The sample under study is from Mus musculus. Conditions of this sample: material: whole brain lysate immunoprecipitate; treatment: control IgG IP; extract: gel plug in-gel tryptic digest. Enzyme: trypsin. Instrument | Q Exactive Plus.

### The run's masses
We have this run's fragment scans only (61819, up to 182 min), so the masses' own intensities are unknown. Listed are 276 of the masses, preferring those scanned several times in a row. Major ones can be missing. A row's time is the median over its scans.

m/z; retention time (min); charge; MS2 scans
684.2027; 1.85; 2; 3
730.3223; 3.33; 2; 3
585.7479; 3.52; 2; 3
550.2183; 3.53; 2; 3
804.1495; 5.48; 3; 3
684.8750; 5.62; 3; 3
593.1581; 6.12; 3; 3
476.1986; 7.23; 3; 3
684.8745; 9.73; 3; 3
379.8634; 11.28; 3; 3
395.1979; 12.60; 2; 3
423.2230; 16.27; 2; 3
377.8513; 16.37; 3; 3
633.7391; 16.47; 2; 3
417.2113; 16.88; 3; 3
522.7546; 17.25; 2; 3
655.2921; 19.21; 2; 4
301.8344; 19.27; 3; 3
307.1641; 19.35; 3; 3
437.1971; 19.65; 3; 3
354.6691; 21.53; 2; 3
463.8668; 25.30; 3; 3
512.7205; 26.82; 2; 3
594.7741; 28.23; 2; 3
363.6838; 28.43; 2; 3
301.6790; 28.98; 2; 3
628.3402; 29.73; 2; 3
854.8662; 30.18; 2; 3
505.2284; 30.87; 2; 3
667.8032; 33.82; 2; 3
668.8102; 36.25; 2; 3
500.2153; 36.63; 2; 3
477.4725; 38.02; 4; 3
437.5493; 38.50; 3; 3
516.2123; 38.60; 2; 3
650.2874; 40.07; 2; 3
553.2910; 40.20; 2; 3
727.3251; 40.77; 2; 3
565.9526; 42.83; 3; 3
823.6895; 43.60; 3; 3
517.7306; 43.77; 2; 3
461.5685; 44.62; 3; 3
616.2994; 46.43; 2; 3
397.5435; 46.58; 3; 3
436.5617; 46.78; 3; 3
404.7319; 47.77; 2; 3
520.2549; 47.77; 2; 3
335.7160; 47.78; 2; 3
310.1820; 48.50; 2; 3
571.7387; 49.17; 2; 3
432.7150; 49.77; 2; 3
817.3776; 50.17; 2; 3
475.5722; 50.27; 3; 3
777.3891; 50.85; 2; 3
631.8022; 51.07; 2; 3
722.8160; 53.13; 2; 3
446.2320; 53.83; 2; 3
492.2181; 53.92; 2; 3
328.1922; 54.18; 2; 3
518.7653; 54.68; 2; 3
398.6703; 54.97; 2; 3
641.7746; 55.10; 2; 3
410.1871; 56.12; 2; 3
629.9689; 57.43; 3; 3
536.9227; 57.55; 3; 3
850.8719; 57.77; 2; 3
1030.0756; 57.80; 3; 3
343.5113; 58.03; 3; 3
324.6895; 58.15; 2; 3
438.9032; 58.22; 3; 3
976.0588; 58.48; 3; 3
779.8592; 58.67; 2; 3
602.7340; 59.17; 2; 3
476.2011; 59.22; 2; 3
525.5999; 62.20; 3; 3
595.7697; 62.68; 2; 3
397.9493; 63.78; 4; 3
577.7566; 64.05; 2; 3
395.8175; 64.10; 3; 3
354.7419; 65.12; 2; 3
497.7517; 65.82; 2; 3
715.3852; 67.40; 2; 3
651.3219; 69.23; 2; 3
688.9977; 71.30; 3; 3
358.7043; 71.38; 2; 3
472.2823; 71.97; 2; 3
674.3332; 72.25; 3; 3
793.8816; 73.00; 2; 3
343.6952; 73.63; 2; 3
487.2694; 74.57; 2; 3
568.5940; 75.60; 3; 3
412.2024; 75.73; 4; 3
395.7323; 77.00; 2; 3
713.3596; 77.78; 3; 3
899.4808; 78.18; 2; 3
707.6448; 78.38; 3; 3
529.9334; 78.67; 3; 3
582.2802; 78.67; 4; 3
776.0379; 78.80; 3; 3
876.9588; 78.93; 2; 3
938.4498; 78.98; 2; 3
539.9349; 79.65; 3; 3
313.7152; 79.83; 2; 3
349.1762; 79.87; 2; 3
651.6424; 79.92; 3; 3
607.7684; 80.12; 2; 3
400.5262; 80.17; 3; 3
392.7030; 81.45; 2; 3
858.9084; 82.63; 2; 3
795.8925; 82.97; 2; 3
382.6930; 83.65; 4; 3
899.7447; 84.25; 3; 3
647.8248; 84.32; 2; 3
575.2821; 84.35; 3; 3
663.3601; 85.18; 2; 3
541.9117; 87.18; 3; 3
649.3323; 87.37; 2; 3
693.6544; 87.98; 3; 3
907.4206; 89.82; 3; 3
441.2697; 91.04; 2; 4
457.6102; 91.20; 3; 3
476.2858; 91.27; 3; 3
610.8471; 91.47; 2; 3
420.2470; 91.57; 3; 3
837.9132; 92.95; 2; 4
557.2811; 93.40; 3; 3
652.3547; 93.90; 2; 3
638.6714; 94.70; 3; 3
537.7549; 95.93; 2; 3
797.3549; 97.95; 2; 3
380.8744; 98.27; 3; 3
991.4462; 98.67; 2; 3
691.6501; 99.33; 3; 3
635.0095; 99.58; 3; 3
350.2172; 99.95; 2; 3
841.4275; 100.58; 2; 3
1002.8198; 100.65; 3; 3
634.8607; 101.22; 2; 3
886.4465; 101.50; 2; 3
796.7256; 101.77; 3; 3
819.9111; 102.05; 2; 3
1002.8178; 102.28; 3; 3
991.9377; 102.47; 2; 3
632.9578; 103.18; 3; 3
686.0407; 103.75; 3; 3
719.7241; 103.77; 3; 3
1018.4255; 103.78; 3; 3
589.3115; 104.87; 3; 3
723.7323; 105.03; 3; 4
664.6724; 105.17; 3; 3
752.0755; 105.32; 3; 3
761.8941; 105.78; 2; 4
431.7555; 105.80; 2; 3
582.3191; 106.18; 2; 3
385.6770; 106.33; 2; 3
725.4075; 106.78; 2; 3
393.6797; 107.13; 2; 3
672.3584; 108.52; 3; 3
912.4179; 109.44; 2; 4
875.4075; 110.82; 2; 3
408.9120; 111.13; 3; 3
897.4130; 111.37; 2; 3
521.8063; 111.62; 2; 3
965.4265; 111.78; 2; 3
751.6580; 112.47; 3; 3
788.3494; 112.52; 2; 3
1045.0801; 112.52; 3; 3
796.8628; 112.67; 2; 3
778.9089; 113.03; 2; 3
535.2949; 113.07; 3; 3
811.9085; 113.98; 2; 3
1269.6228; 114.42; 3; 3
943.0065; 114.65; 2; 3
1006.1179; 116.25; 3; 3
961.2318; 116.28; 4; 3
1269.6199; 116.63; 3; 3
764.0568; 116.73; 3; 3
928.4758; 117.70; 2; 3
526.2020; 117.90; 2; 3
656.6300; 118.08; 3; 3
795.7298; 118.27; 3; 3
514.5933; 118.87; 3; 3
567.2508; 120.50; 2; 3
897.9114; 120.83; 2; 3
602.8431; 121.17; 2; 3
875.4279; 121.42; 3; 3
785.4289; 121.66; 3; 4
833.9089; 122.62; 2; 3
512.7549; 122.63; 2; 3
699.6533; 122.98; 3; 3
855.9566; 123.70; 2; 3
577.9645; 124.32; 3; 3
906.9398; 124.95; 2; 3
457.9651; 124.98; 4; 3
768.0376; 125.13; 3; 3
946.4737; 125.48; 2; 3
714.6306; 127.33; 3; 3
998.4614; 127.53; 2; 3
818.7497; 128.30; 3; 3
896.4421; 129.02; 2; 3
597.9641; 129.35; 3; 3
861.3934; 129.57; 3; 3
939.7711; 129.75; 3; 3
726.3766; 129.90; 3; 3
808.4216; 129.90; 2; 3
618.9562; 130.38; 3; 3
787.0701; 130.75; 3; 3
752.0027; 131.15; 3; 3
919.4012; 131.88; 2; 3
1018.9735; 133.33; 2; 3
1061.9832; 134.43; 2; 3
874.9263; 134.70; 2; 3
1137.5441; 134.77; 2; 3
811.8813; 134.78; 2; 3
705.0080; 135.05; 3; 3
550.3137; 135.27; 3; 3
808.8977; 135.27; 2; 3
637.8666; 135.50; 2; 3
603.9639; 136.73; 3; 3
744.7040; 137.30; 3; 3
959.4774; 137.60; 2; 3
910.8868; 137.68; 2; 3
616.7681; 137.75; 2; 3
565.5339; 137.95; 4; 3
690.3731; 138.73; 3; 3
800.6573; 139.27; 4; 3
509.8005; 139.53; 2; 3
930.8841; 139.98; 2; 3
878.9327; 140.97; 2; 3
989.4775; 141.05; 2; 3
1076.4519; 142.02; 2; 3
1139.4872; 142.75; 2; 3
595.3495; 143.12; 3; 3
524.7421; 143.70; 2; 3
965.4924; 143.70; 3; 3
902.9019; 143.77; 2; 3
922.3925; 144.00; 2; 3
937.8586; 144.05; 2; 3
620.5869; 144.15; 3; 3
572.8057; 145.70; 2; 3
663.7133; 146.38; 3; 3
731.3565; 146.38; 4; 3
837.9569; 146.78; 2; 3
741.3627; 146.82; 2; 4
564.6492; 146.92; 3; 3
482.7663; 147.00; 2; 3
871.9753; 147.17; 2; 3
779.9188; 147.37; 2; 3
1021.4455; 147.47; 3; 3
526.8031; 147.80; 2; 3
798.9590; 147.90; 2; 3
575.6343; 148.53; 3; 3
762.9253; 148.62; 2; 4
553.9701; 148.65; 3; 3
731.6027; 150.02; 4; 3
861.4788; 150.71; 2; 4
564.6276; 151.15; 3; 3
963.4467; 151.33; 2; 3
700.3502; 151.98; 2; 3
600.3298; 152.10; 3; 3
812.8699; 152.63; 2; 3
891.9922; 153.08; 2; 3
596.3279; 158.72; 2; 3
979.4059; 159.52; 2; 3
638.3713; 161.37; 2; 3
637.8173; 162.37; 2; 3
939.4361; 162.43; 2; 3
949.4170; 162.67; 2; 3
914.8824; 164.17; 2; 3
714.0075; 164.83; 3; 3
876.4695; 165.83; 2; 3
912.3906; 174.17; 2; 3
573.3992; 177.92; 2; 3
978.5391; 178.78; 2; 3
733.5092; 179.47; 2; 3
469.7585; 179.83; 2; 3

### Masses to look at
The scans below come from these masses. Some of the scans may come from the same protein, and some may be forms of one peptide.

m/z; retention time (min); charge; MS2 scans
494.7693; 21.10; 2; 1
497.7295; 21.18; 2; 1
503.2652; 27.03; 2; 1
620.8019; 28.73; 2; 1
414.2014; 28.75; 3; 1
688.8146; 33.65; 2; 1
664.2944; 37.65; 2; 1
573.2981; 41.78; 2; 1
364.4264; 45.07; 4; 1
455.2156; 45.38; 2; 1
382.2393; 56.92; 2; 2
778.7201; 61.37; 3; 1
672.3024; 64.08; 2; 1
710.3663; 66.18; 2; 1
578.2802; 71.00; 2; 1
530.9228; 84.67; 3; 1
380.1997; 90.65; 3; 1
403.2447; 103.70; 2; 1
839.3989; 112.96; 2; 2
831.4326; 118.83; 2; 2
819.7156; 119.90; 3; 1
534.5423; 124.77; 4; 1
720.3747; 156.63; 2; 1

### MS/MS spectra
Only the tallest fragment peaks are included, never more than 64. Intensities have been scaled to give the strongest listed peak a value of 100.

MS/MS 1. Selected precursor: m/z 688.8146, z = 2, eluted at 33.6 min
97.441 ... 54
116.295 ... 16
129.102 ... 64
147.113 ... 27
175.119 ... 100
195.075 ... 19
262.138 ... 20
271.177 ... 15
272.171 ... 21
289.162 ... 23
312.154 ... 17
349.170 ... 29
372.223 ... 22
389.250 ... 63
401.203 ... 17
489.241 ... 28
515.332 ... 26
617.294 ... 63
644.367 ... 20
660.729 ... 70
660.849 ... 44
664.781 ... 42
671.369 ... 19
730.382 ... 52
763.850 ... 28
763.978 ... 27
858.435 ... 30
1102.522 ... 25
Sequence: QM[Oxidation]NEQLQAENR
Chance of being right: 99%
Other contenders: nothing close
Protein: Protein phosphatase 1 regulatory subunit (Ppp1r12b, A6H644)
What each peak is:
y1 175.119
y2 289.162
y4 489.241
y5 617.294
y6 730.382
y7 858.435

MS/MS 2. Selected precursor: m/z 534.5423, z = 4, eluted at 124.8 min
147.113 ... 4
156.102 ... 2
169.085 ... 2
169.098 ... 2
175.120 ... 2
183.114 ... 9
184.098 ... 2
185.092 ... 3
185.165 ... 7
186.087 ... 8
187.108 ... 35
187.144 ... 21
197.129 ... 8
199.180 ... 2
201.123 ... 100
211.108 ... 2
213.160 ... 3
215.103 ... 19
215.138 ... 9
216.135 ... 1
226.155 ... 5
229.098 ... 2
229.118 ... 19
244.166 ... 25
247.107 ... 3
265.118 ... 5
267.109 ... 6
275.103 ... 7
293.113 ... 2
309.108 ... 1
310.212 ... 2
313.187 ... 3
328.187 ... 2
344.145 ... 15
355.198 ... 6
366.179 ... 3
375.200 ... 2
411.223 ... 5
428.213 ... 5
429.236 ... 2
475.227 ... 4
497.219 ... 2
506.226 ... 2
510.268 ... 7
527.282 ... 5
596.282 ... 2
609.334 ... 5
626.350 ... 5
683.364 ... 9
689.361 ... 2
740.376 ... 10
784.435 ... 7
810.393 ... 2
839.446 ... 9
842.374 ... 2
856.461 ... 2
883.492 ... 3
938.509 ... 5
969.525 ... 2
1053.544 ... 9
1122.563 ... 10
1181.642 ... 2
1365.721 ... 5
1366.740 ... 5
Sequence: DLDVITIPSKDVVMVHEPK
Chance of being right: 99%
Other contenders: nothing close
Protein: Kinesin-like protein KIF2A (Kif2a, P28740)
What each peak is:
y1 147.113
internal PS 185.092
internal VI-CO 185.165
y3²⁺ 187.108
internal IT-CO 187.144
internal IT-H2O 197.129
a2 201.123
b2-H2O 211.108
internal VI 213.160
internal DV 215.103
internal IT 215.138
internal SK 216.135
y2-H2O 226.155
b2 229.118
y2 244.166
internal HE 267.109
internal PSK 313.187
internal LDV 328.187
b3 344.145
y3-H2O 355.198
internal VHE 366.179
y7-H2O²⁺ 411.223
internal PSKD 428.213
internal DVIT 429.236
internal MVHE 497.219
y4 510.268
internal PSKDV 527.282
y5 609.334
internal PSKDVV 626.350
y12²⁺ 683.364
y6 740.376
y7 839.446
y8 938.509
y9 1053.544
y10 1181.642
y12 1365.721

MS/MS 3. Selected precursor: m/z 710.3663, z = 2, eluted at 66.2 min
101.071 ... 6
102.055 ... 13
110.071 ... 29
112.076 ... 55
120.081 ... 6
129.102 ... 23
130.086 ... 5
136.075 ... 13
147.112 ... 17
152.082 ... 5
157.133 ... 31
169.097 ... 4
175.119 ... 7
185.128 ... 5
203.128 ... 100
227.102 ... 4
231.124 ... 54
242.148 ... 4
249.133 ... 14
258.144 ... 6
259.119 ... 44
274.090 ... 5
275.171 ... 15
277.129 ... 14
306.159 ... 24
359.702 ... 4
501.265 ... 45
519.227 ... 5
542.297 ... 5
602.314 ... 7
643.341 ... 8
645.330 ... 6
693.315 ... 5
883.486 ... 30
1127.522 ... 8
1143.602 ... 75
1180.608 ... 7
Sequence: [Acetyl]-PHPYPALTPEQK
Chance of being right: 99%
Other contenders: nothing close
Protein: Fructose-bisphosphate aldolase A (Aldoa, P05064)
What each peak is:
Imm-Q 101.071
Imm-E 102.055
Imm-H 110.071
a1 112.076
y1-H2O 129.102
y1-NH3 130.086
Imm-Y 136.075
y1 147.112
internal AL-CO 157.133
internal PA 169.097
internal AL 185.128
internal PE 227.102
a2 249.133
y2-NH3 258.144
b2-H2O 259.119
y2 275.171
b2 277.129
y4 501.265
internal PYPAL 542.297
y5 602.314
internal PYPALT 643.341
y8 883.486
y10 1143.602

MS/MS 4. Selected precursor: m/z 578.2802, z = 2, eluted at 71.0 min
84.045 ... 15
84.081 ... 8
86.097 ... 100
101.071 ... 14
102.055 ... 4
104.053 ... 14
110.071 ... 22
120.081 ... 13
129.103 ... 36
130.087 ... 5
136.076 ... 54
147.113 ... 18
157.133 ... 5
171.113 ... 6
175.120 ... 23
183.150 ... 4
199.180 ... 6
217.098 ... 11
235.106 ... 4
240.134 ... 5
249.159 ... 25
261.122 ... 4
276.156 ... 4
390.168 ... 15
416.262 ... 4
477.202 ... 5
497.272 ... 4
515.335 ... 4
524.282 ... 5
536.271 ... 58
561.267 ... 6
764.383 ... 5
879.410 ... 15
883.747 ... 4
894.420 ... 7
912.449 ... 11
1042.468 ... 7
Sequence: IYDEVPYEK
Chance of being right: 99%
Other contenders: nothing close
Protein: Actin filament-associated protein 1-like 1 (Afap1l1, Q8BZI0)
What each peak is:
Imm-E-H2O 84.045
Imm-K-NH3 84.081
Imm-L/I 86.097
Imm-E 102.055
y1-H2O 129.103
y1-NH3 130.087
Imm-Y 136.076
y1 147.113
a2 249.159
internal PY 261.122
y2 276.156
internal PYE 390.168
y4 536.271
y6 764.383
y7 879.410
y8 1042.468

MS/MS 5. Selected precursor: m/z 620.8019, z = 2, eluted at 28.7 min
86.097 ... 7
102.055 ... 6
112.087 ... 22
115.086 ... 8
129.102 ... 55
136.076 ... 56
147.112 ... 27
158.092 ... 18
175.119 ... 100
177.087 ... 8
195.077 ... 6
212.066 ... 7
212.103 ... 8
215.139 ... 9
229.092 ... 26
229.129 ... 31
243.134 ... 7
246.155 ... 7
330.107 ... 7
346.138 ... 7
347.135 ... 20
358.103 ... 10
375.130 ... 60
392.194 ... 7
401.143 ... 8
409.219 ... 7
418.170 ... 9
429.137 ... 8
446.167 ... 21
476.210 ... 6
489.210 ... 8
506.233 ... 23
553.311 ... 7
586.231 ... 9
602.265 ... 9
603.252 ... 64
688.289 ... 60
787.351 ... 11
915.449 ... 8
Sequence: NPNKVPDGEDR
Chance of being right: 99%
Other contenders: nothing close
Protein: Reticulon-3 (Rtn3, Q9ES97)
What each peak is:
Imm-E 102.055
Imm-R-NH3 112.087
y1-NH3 158.092
y1 175.119
b2-NH3 195.077
b2 212.103
y4 476.210
b5 553.311
y6 688.289
y7 787.351
y8 915.449

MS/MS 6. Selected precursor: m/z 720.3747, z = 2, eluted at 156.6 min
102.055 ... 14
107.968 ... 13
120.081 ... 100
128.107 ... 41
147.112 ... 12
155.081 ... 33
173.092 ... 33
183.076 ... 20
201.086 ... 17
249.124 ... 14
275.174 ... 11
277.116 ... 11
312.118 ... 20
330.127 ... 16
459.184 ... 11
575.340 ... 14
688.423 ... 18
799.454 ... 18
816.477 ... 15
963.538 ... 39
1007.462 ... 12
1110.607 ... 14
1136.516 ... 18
Sequence: EAEFFQLTDLVK
Chance of being right: 99%
Other contenders: nothing close
Protein: BTB/POZ domain-containing protein KCTD8 (Kctd8, Q50H33)
What each peak is:
a1 102.055
Imm-F 120.081
y1 147.112
a2 173.092
b2-H2O 183.076
b2 201.086
internal EF 277.116
b3-H2O 312.118
b3 330.127
b4-H2O 459.184
y5 575.340
y6 688.423
y7-NH3 799.454
y7 816.477
y8 963.538
y9 1110.607

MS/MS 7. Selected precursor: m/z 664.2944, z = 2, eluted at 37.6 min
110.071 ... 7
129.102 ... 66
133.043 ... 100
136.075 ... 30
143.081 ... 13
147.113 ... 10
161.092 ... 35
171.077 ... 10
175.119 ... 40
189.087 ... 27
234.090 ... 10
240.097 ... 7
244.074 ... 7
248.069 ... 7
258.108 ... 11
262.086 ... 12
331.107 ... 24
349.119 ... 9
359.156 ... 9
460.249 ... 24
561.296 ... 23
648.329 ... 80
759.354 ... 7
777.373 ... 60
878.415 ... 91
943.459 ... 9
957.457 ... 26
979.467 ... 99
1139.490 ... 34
Sequence: TSC[Carbamidomethyl]TTESTGLDR
Chance of being right: 99%
Other contenders: nothing close
Protein: Reticulon-3 (Rtn3, Q9ES97)
What each peak is:
Imm-C(cam) 133.043
a2 161.092
b2-H2O 171.077
y1 175.119
b2 189.087
internal C[Carbamidomethyl]T-CO 234.090
internal C[Carbamidomethyl]T-H2O 244.074
internal SC[Carbamidomethyl] 248.069
internal C[Carbamidomethyl]T 262.086
b3-H2O 331.107
b3 349.119
y4 460.249
y5 561.296
y6 648.329
y7-H2O 759.354
y7 777.373
y8 878.415
y9 979.467
y10 1139.490

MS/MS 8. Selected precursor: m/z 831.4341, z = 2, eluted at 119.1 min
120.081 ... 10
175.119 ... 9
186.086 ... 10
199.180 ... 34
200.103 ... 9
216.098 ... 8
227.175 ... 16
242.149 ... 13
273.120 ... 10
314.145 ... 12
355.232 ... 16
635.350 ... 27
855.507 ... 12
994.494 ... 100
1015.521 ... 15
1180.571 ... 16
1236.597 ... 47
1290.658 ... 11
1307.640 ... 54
Sequence: ILQAGGQPFDYSPIR
Chance of being right: 90%
Other contenders: nothing close
Protein: Period circadian protein homolog 2 (Per2, O54943)
What each peak is:
Imm-F 120.081
y1 175.119
internal GQ 186.086
a2 199.180
internal QA 200.103
b2 227.175
internal LQ 242.149
internal QAGG 314.145
b3 355.232
y5 635.350
y8 994.494
y11 1236.597
y12 1307.640

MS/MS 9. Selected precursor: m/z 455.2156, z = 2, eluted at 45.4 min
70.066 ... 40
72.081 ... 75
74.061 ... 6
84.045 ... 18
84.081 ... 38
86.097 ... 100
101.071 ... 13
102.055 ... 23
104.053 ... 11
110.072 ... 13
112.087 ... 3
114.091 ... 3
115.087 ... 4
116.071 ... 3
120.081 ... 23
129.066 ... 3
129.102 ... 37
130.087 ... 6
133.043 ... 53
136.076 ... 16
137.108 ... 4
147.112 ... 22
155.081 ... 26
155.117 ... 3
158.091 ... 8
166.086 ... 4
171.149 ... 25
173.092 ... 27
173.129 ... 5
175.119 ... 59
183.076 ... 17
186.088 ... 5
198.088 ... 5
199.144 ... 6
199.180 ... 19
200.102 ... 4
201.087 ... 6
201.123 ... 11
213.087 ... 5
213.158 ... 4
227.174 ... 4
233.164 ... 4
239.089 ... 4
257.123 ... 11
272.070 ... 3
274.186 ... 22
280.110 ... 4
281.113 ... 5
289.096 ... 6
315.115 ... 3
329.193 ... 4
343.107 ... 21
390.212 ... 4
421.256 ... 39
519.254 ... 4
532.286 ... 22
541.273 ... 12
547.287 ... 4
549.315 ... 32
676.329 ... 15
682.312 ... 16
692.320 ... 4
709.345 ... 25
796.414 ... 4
Sequence: EAC[Carbamidomethyl]QFVR
Chance of being right: 98%
Other contenders: nothing close
Protein: Palmitoyl thioesterase CPT1C (Cpt1c, Q8BGD5)
What each peak is:
Imm-V 72.081
Imm-E-H2O 84.045
Imm-Q 101.071
a1 102.055
Imm-R-NH3 112.087
Imm-F 120.081
Imm-C(cam) 133.043
y1-NH3 158.091
a2 173.092
y1 175.119
b2-H2O 183.076
b2 201.087
y2 274.186
b3-H2O 343.107
y3 421.256
y4-NH3 532.286
y4 549.315
y5-NH3 692.320
y5 709.345

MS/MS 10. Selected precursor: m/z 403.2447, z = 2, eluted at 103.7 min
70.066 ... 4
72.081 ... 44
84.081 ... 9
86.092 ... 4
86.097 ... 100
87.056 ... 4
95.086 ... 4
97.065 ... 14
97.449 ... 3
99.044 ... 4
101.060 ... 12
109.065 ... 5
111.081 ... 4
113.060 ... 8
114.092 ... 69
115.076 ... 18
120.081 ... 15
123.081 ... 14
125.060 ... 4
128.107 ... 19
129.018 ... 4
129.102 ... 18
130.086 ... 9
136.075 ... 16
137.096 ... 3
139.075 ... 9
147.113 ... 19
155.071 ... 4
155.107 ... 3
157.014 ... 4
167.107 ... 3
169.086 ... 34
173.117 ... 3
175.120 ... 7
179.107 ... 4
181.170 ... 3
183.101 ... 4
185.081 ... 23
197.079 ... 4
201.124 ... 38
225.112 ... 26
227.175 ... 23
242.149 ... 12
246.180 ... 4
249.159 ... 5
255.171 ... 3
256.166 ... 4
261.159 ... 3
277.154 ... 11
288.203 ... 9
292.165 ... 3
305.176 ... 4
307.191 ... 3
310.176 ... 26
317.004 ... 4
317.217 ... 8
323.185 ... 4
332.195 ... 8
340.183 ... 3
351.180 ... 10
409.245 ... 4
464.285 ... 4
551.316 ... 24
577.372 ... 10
Sequence: [Acetyl]-VLAAVYK
Chance of being right: 40%
Other contenders: something unlisted (prob. 60%)
Protein: Fructose-bisphosphate aldolase A (Aldoa, P05064) (or a close relative), if the peptide is right
What each peak is:
Imm-V 72.081
Imm-K-NH3 84.081
Imm-L/I 86.097
a1 114.092
y1-H2O 129.102
y1-NH3 130.086
Imm-Y 136.075
y1 147.113
a2 227.175
internal AAV 242.149
b2 255.171
internal LAA 256.166
y2-H2O 292.165
y2 310.176
y3 409.245
y5 551.316

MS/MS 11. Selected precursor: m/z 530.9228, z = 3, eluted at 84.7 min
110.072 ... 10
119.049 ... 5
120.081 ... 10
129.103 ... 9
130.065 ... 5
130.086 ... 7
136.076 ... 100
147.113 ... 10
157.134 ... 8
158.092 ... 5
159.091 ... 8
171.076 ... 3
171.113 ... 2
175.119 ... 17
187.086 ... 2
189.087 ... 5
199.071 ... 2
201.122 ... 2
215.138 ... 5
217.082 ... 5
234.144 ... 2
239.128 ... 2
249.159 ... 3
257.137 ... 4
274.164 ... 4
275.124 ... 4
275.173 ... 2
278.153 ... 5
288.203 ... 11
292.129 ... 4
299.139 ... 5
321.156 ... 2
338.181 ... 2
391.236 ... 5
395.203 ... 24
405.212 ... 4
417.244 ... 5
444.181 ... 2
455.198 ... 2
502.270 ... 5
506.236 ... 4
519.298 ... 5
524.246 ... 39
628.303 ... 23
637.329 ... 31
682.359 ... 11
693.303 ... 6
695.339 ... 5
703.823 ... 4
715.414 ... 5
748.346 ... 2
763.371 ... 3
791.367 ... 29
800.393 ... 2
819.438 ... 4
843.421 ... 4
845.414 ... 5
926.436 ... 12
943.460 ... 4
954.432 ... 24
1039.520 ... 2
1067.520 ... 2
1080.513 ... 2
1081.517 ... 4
Sequence: AIDRGDYYLEGYR
Chance of being right: 99%
Other contenders: nothing close
Protein: Protein-L-isoaspartate O-methyltransferase domain-containing protein 1 (Pcmtd1, P59913)
What each peak is:
Imm-Y 136.076
a2 157.134
y1-NH3 158.092
y1 175.119
y2-NH3 321.156
y2 338.181
y3 395.203
internal DRGD 444.181
y4-H2O 506.236
y4 524.246
b6 628.303
y5 637.329
y11²⁺ 703.823
a7 763.371
b7 791.367
y6 800.393
a8 926.436
b8 954.432
a9 1039.520
b9 1067.520

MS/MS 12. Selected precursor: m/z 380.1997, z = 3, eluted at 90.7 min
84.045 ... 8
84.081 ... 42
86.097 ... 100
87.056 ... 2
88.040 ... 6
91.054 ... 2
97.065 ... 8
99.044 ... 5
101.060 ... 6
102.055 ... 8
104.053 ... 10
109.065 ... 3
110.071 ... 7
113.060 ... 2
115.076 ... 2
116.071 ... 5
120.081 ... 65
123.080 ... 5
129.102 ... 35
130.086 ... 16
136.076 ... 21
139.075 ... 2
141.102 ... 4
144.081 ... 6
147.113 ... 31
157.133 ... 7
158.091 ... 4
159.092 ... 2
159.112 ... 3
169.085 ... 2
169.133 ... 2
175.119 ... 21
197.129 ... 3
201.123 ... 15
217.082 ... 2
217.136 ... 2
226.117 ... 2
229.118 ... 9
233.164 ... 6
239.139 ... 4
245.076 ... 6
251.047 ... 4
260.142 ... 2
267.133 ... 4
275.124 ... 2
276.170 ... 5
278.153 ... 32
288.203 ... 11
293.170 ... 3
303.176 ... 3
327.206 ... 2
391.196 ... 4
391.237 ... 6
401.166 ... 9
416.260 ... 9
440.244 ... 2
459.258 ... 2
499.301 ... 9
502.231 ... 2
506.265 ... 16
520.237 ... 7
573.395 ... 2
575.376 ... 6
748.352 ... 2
Sequence: FKDELDIMK
Chance of being right: 99%
Other contenders: nothing close
Protein: Trafficking protein particle complex subunit 6B (Trappc6b, Q9D289)
What each peak is:
Imm-E-H2O 84.045
Imm-K-NH3 84.081
Imm-L/I 86.097
Imm-D 88.040
Imm-E 102.055
Imm-M 104.053
Imm-F 120.081
y1-H2O 129.102
y1-NH3 130.086
y1 147.113
internal LD-CO 201.123
internal DE-CO 217.082
internal LD 229.118
internal DE 245.076
y2-H2O 260.142
b2 276.170
y2 278.153
b3 391.196
y3 391.237
b4-H2O 502.231
y4 506.265
b4 520.237
b6 748.352

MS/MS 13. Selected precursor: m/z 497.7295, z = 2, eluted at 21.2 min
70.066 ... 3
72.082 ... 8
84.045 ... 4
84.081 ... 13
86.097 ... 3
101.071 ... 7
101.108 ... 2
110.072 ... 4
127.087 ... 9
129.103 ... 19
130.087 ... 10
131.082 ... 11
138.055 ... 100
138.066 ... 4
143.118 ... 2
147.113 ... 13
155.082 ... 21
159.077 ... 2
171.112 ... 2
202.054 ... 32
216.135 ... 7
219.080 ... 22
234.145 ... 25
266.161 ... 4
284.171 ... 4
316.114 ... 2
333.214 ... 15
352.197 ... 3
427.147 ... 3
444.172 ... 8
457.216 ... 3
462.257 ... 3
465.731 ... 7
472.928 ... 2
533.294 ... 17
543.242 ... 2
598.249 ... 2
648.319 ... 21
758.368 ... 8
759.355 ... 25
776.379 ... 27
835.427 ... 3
Sequence: AM[Oxidation]QDAEVSK
Chance of being right: 99%
Other contenders: nothing close
Protein: Stress-70 protein, mitochondrial (Hspa9, P38647)
What each peak is:
Imm-V 72.082
Imm-E-H2O 84.045
Imm-K-NH3 84.081
Imm-Q 101.071
Imm-K 101.108
y1-H2O 129.103
y1-NH3 130.087
y1 147.113
b2-CH4SO 155.082
y2-H2O 216.135
b2 219.080
y2 234.145
internal DAE 316.114
y3 333.214
internal QDAE 444.172
y4 462.257
prec-CH4SO²⁺ 465.731
y5 533.294
b6-CH4SO 598.249
y6 648.319
y7-H2O 758.368
y7-NH3 759.355
y7 776.379

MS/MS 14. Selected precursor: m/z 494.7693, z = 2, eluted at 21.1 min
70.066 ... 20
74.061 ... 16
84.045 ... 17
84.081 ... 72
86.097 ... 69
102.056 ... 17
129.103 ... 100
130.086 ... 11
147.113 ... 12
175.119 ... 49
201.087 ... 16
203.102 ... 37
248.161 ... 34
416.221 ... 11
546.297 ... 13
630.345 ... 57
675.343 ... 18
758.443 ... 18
Sequence: TEKGPVETK
Chance of being right: 99%
Other contenders: nothing close
Protein: Neural cell adhesion molecule 1 (Ncam1, P13595)
What each peak is:
Imm-P 70.066
a1 74.061
Imm-E-H2O 84.045
Imm-K-NH3 84.081
Imm-E 102.056
y1-H2O 129.103
y1-NH3 130.086
y1 147.113
a2 203.102
y2 248.161
y6 630.345
y7 758.443

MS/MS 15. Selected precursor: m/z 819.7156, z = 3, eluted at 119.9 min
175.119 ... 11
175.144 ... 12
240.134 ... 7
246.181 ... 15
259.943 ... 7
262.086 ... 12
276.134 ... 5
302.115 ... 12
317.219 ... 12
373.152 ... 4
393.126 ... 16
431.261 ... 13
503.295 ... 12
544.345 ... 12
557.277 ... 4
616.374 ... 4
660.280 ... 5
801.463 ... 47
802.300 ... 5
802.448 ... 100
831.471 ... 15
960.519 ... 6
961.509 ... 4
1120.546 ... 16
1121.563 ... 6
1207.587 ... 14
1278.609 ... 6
Sequence: TC[Carbamidomethyl]MIATISPGM[Oxidation]ASC[Carbamidomethyl]ENTLNTLR
Chance of being right: 90%
Other contenders: nothing close
Protein: Kinesin-like protein KIF2A (Kif2a, P28740)
What each peak is:
y1 175.119
b2 262.086
internal PGM[Oxidation] 302.115
internal PGM[Oxidation]A 373.152
b3 393.126
y4 503.295
y5 616.374
b6-H2O 660.280
y7 831.471
y8 960.519
y9 1120.546
y10 1207.587
y11 1278.609

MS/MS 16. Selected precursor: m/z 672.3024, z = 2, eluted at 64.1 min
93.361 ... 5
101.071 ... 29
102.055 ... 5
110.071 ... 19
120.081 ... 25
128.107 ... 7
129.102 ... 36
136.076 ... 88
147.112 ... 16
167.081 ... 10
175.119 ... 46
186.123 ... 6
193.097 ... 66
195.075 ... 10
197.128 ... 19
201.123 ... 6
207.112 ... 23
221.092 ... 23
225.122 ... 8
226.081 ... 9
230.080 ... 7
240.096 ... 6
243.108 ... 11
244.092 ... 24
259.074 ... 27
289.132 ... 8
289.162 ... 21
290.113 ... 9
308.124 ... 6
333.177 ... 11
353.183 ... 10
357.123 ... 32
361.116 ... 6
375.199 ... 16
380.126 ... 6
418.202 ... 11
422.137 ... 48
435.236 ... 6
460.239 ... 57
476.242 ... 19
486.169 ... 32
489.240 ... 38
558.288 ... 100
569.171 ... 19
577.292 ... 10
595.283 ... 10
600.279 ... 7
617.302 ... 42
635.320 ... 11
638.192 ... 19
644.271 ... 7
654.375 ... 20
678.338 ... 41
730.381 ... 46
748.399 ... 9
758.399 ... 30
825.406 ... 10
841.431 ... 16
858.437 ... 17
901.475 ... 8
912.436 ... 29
Against scan 1, this peptide measures about 33.02 Da lighter. The peaks in common include scan 1's y1, y2, y4, y5, y6 and y7.
Sequence: [Gln->pyro-Glu]-QMNEQLQAENR
Chance of being right: 99%
Other contenders: nothing close
Protein: Protein phosphatase 1 regulatory subunit (Ppp1r12b, A6H644)
What each peak is:
Imm-Q 101.071
Imm-E 102.055
y1 175.119
y2 289.162
b3 357.123
y3 418.202
b4 486.169
y4 489.240
y5-NH3 600.279
y5 617.302
y6 730.381
y7-NH3 841.431
y7 858.437

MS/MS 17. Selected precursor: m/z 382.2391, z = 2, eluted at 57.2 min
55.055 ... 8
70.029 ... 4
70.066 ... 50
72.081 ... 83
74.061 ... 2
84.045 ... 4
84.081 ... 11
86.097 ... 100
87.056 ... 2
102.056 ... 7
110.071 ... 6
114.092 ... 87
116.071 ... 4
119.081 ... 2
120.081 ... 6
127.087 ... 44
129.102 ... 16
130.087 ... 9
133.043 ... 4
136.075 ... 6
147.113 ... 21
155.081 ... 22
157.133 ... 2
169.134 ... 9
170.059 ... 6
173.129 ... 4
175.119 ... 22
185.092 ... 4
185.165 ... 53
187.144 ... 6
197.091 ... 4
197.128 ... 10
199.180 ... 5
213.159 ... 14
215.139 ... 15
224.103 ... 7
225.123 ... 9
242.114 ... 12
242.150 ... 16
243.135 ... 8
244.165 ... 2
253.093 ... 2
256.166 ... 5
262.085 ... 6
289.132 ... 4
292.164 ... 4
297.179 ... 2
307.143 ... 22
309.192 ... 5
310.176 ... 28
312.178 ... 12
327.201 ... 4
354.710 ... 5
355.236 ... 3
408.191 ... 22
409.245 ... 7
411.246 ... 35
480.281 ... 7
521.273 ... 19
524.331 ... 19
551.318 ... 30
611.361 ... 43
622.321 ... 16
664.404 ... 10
Sequence: VLAAVYK
Chance of being right: 98%
Other contenders: nothing close
Protein: Fructose-bisphosphate aldolase A (Aldoa, P05064) (or a close relative)
What each peak is:
Imm-V 72.081
Imm-K-NH3 84.081
Imm-L/I 86.097
y1-H2O 129.102
y1-NH3 130.087
Imm-Y 136.075
y1 147.113
a2 185.165
b2 213.159
internal AAV 242.150
internal LAA 256.166
y2-H2O 292.164
y2 310.176
b4 355.236
y3 409.245
y4 480.281
y5 551.318
y6 664.404

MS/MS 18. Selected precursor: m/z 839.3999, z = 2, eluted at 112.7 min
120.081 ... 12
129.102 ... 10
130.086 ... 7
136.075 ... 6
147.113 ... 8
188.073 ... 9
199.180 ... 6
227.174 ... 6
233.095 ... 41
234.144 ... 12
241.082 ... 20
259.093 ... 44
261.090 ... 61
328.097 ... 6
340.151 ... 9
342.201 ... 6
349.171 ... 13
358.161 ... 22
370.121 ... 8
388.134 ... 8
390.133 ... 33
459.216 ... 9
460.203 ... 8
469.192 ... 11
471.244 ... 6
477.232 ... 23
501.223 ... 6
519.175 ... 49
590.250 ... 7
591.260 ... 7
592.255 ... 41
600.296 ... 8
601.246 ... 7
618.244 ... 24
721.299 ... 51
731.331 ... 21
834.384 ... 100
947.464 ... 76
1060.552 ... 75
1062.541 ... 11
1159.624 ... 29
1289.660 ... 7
Sequence: not identified

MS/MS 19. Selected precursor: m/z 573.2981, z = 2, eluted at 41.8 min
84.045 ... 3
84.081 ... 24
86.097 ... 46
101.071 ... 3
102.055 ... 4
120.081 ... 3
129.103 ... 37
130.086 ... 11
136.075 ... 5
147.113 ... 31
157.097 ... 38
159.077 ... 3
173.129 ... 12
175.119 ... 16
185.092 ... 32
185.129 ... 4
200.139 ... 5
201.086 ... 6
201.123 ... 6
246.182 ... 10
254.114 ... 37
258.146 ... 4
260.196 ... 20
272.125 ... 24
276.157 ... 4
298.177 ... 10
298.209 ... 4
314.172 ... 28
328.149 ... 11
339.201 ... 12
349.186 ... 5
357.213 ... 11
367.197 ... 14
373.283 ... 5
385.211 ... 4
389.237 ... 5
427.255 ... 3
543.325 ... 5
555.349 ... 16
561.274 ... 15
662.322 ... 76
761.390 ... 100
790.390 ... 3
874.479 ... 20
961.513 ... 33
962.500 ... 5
Sequence: SPSIVTSNQGR
Chance of being right: 99%
Other contenders: nothing close
Protein: Actin filament-associated protein 1-like 1 (Afap1l1, Q8BZI0)
What each peak is:
Imm-Q-NH3 84.045
Imm-L/I 86.097
Imm-Q 101.071
a2 157.097
internal SI-CO 173.129
y1 175.119
b2 185.092
internal SI 201.123
b3-H2O 254.114
b3 272.125
internal PSI 298.177
a4 357.213
b4-H2O 367.197
b4 385.211
y5 561.274
y6 662.322
y7 761.390
y8 874.479
y9 961.513

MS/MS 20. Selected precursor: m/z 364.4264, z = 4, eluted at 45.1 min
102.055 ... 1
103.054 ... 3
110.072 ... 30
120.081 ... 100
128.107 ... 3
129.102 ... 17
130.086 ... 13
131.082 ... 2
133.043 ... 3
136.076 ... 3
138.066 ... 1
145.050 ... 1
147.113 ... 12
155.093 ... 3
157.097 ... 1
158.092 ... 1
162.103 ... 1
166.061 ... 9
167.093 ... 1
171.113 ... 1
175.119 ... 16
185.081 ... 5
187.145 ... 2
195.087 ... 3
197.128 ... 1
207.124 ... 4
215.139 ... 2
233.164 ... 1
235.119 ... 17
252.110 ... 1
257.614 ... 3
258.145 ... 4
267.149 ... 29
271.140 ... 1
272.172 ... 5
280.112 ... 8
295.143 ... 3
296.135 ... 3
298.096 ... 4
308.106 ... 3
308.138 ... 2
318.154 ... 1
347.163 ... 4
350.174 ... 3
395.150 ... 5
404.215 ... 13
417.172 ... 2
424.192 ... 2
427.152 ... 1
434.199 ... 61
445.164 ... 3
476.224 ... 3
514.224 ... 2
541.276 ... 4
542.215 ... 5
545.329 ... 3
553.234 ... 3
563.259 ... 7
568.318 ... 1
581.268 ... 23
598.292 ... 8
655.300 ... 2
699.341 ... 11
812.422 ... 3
Sequence: TPHC[Carbamidomethyl]FLTGHGAEK
Chance of being right: 99%
Other contenders: nothing close
Protein: Isoaspartyl peptidase/L-asparaginase (Asrgl1, Q8C0M9)
What each peak is:
Imm-E 102.055
Imm-H 110.072
Imm-F 120.081
y1-H2O 129.102
y1-NH3 130.086
Imm-C(cam) 133.043
y1 147.113
internal GH-CO 167.093
a2 171.113
internal LT-CO 187.145
internal GH 195.087
internal LT-H2O 197.128
internal PH-CO 207.124
internal LT 215.139
internal PH 235.119
internal GHG 252.110
y2-H2O 258.145
y5²⁺ 271.140
internal C[Carbamidomethyl]F-CO 280.112
internal TGH 296.135
internal HC[Carbamidomethyl] 298.096
internal C[Carbamidomethyl]F 308.106
b3-H2O 318.154
y7²⁺ 350.174
internal PHC[Carbamidomethyl] 395.150
y4 404.215
internal HC[Carbamidomethyl]F 445.164
y5 541.276
internal PHC[Carbamidomethyl]F 542.215
y6-NH3 581.268
y6 598.292
internal PHC[Carbamidomethyl]FL 655.300
y7 699.341
y8 812.422

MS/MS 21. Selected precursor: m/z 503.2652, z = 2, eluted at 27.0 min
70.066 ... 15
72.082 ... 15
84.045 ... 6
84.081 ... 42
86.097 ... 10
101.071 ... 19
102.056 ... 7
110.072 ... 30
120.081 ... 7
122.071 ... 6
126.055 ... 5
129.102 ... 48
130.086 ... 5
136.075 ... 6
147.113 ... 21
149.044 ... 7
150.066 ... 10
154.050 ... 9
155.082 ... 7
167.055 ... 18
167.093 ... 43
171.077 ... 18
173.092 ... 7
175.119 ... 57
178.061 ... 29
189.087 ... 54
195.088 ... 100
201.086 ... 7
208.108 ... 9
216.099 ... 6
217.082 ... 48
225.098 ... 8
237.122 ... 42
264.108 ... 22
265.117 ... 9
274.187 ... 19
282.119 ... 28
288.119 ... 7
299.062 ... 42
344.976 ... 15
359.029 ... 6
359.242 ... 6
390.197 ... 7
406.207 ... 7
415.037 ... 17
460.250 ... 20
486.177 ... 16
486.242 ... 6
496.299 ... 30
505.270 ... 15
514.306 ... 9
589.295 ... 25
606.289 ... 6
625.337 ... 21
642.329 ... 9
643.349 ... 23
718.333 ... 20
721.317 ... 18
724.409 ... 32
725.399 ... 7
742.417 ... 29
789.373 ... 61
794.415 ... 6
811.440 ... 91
Sequence: GHSVEHALR
Chance of being right: 99%
Other contenders: nothing close
Protein: Heat shock 70 kDa protein 12A (Hspa12a, Q8K0U4)
What each peak is:
Imm-V 72.082
Imm-E-H2O 84.045
Imm-L/I 86.097
Imm-E 102.056
Imm-H 110.072
a2 167.093
y1 175.119
b2 195.088
b3-H2O 264.108
b3 282.119
y3 359.242
y4 496.299
y5 625.337
b7 718.333
y6 724.409
y7-NH3 794.415
y7 811.440

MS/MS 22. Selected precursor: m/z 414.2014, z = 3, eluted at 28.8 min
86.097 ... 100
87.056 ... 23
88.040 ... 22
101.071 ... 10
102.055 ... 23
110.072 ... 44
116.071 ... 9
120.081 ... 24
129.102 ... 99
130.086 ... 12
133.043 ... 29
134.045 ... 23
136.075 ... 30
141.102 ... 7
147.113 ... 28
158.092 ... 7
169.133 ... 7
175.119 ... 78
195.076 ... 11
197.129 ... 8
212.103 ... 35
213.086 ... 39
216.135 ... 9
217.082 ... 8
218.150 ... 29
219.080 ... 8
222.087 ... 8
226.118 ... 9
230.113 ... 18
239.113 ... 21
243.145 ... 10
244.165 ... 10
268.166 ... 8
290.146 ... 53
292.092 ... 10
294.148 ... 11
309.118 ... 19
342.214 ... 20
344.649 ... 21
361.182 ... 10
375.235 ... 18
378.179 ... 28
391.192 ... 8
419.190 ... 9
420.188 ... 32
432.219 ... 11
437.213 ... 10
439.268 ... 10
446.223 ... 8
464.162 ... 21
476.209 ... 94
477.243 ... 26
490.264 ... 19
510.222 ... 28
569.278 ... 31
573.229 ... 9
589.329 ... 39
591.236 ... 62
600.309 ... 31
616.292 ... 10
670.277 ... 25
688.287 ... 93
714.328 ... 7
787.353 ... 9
The same neutral mass as scan 5, in a different charge state and at about the same time. The peaks in common include that scan's b2, y1, y4, y6 and y7.
Sequence: NPNKVPDGEDR
Chance of being right: 99%
Other contenders: nothing close
Protein: Reticulon-3 (Rtn3, Q9ES97)
What each peak is:
a1 87.056
Imm-D 88.040
Imm-E 102.055
y1-NH3 158.092
y1 175.119
b2-NH3 195.076
b2 212.103
y2 290.146
b3-NH3 309.118
internal NKV 342.214
y6²⁺ 344.649
y3 419.190
b4-NH3 437.213
internal PNKV 439.268
y4 476.209
y5-H2O 573.229
y5 591.236
y6-H2O 670.277
y6 688.287
y7 787.353

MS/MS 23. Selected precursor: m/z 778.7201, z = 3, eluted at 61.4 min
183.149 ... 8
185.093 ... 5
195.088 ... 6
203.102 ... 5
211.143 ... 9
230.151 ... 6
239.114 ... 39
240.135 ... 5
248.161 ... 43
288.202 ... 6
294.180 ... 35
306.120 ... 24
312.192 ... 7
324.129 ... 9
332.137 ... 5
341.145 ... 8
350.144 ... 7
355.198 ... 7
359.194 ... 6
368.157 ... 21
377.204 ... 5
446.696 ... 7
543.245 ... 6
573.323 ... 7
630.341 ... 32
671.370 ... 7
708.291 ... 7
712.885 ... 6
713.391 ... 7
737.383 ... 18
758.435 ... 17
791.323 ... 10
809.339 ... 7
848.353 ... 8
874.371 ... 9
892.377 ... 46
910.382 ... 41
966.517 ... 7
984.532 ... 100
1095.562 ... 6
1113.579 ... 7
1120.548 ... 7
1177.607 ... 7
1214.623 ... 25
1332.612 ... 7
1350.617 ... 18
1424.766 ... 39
Sequence: HTEPNETTPLTEPEKGPVETK
Chance of being right: 99%
Other contenders: nothing close
Protein: a variant or close relative of Neural cell adhesion molecule 1 (Ncam1, P13595)
What each peak is:
internal PL-CO 183.149
internal TT-H2O 185.093
internal TT 203.102
internal PL 211.143
y2-H2O 230.151
b2 239.114
y2 248.161
internal TPL-H2O 294.180
internal TPL 312.192
internal EPN 341.145
b3-H2O 350.144
internal PEK 355.198
y3-H2O 359.194
b3 368.157
y3 377.204
b8-H2O²⁺ 446.696
y5 573.323
y6 630.341
b6 708.291
y13²⁺ 712.885
y13²⁺+i 713.391
y7 758.435
b7-H2O 791.323
b7 809.339
b8-H2O 892.377
b8 910.382
y9-H2O 966.517
y9 984.532
y10-H2O 1095.562
y10 1113.579
y11 1214.623
b12-H2O 1332.612
b12 1350.617
y13 1424.766

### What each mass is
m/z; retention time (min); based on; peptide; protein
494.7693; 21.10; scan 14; TEKGPVETK; Ncam1
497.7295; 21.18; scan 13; AM[Oxidation]QDAEVSK; Hspa9
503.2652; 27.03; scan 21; GHSVEHALR; Hspa12a
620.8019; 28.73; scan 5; NPNKVPDGEDR; Rtn3
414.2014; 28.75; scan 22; NPNKVPDGEDR; Rtn3
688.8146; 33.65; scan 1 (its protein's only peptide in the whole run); QM[Oxidation]NEQLQAENR; Ppp1r12b (rests on one peptide)
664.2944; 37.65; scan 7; TSC[Carbamidomethyl]TTESTGLDR; Rtn3
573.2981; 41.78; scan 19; SPSIVTSNQGR; Afap1l1
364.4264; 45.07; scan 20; TPHC[Carbamidomethyl]FLTGHGAEK; Asrgl1
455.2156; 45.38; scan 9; EAC[Carbamidomethyl]QFVR; Cpt1c
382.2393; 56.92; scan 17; VLAAVYK; Aldoa (or a close relative)
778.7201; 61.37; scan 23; HTEPNETTPLTEPEKGPVETK; a variant or close relative of Ncam1
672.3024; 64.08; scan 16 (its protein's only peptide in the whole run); [Gln->pyro-Glu]-QMNEQLQAENR; Ppp1r12b (rests on one peptide)
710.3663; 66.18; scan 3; [Acetyl]-PHPYPALTPEQK; Aldoa
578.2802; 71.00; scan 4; IYDEVPYEK; Afap1l1
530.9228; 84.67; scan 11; AIDRGDYYLEGYR; Pcmtd1
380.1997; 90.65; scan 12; FKDELDIMK; Trappc6b
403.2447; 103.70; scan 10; [Acetyl]-VLAAVYK (only a guess); Aldoa (or a close relative), if the peptide is right
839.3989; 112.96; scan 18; no label; -
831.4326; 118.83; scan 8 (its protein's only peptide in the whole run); ILQAGGQPFDYSPIR; Per2 (rests on one peptide)
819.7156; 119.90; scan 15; TC[Carbamidomethyl]MIATISPGM[Oxidation]ASC[Carbamidomethyl]ENTLNTLR; Kif2a
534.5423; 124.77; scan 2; DLDVITIPSKDVVMVHEPK; Kif2a
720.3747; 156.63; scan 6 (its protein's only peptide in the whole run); EAEFFQLTDLVK; Kctd8 (rests on one peptide)

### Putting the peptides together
- Scans 2 and 15: 2 peptides of Kinesin-like protein KIF2A (Kif2a, P28740). These scans cover residues 241-259 and 523-544 of its 705 residues.
- Scans 3 and 17: 2 peptides of Fructose-bisphosphate aldolase A (Aldoa, P05064). These scans cover residues 2-13 and 209-215 of its 364 residues. 1 of the peptides could also come from a close relative. Scan 10 may belong here too.
- Scans 4 and 19: 2 peptides of Actin filament-associated protein 1-like 1 (Afap1l1, Q8BZI0). These scans cover residues 556-564 and 745-755 of its 768 residues.
- Scans 5, 7 and 22: 2 peptides of Reticulon-3 (Rtn3, Q9ES97). These scans cover residues 188-198 and 342-353 of its 964 residues.
- Scans 14 and 23: 2 peptides of Neural cell adhesion molecule 1 (Ncam1, P13595) or of its close relatives.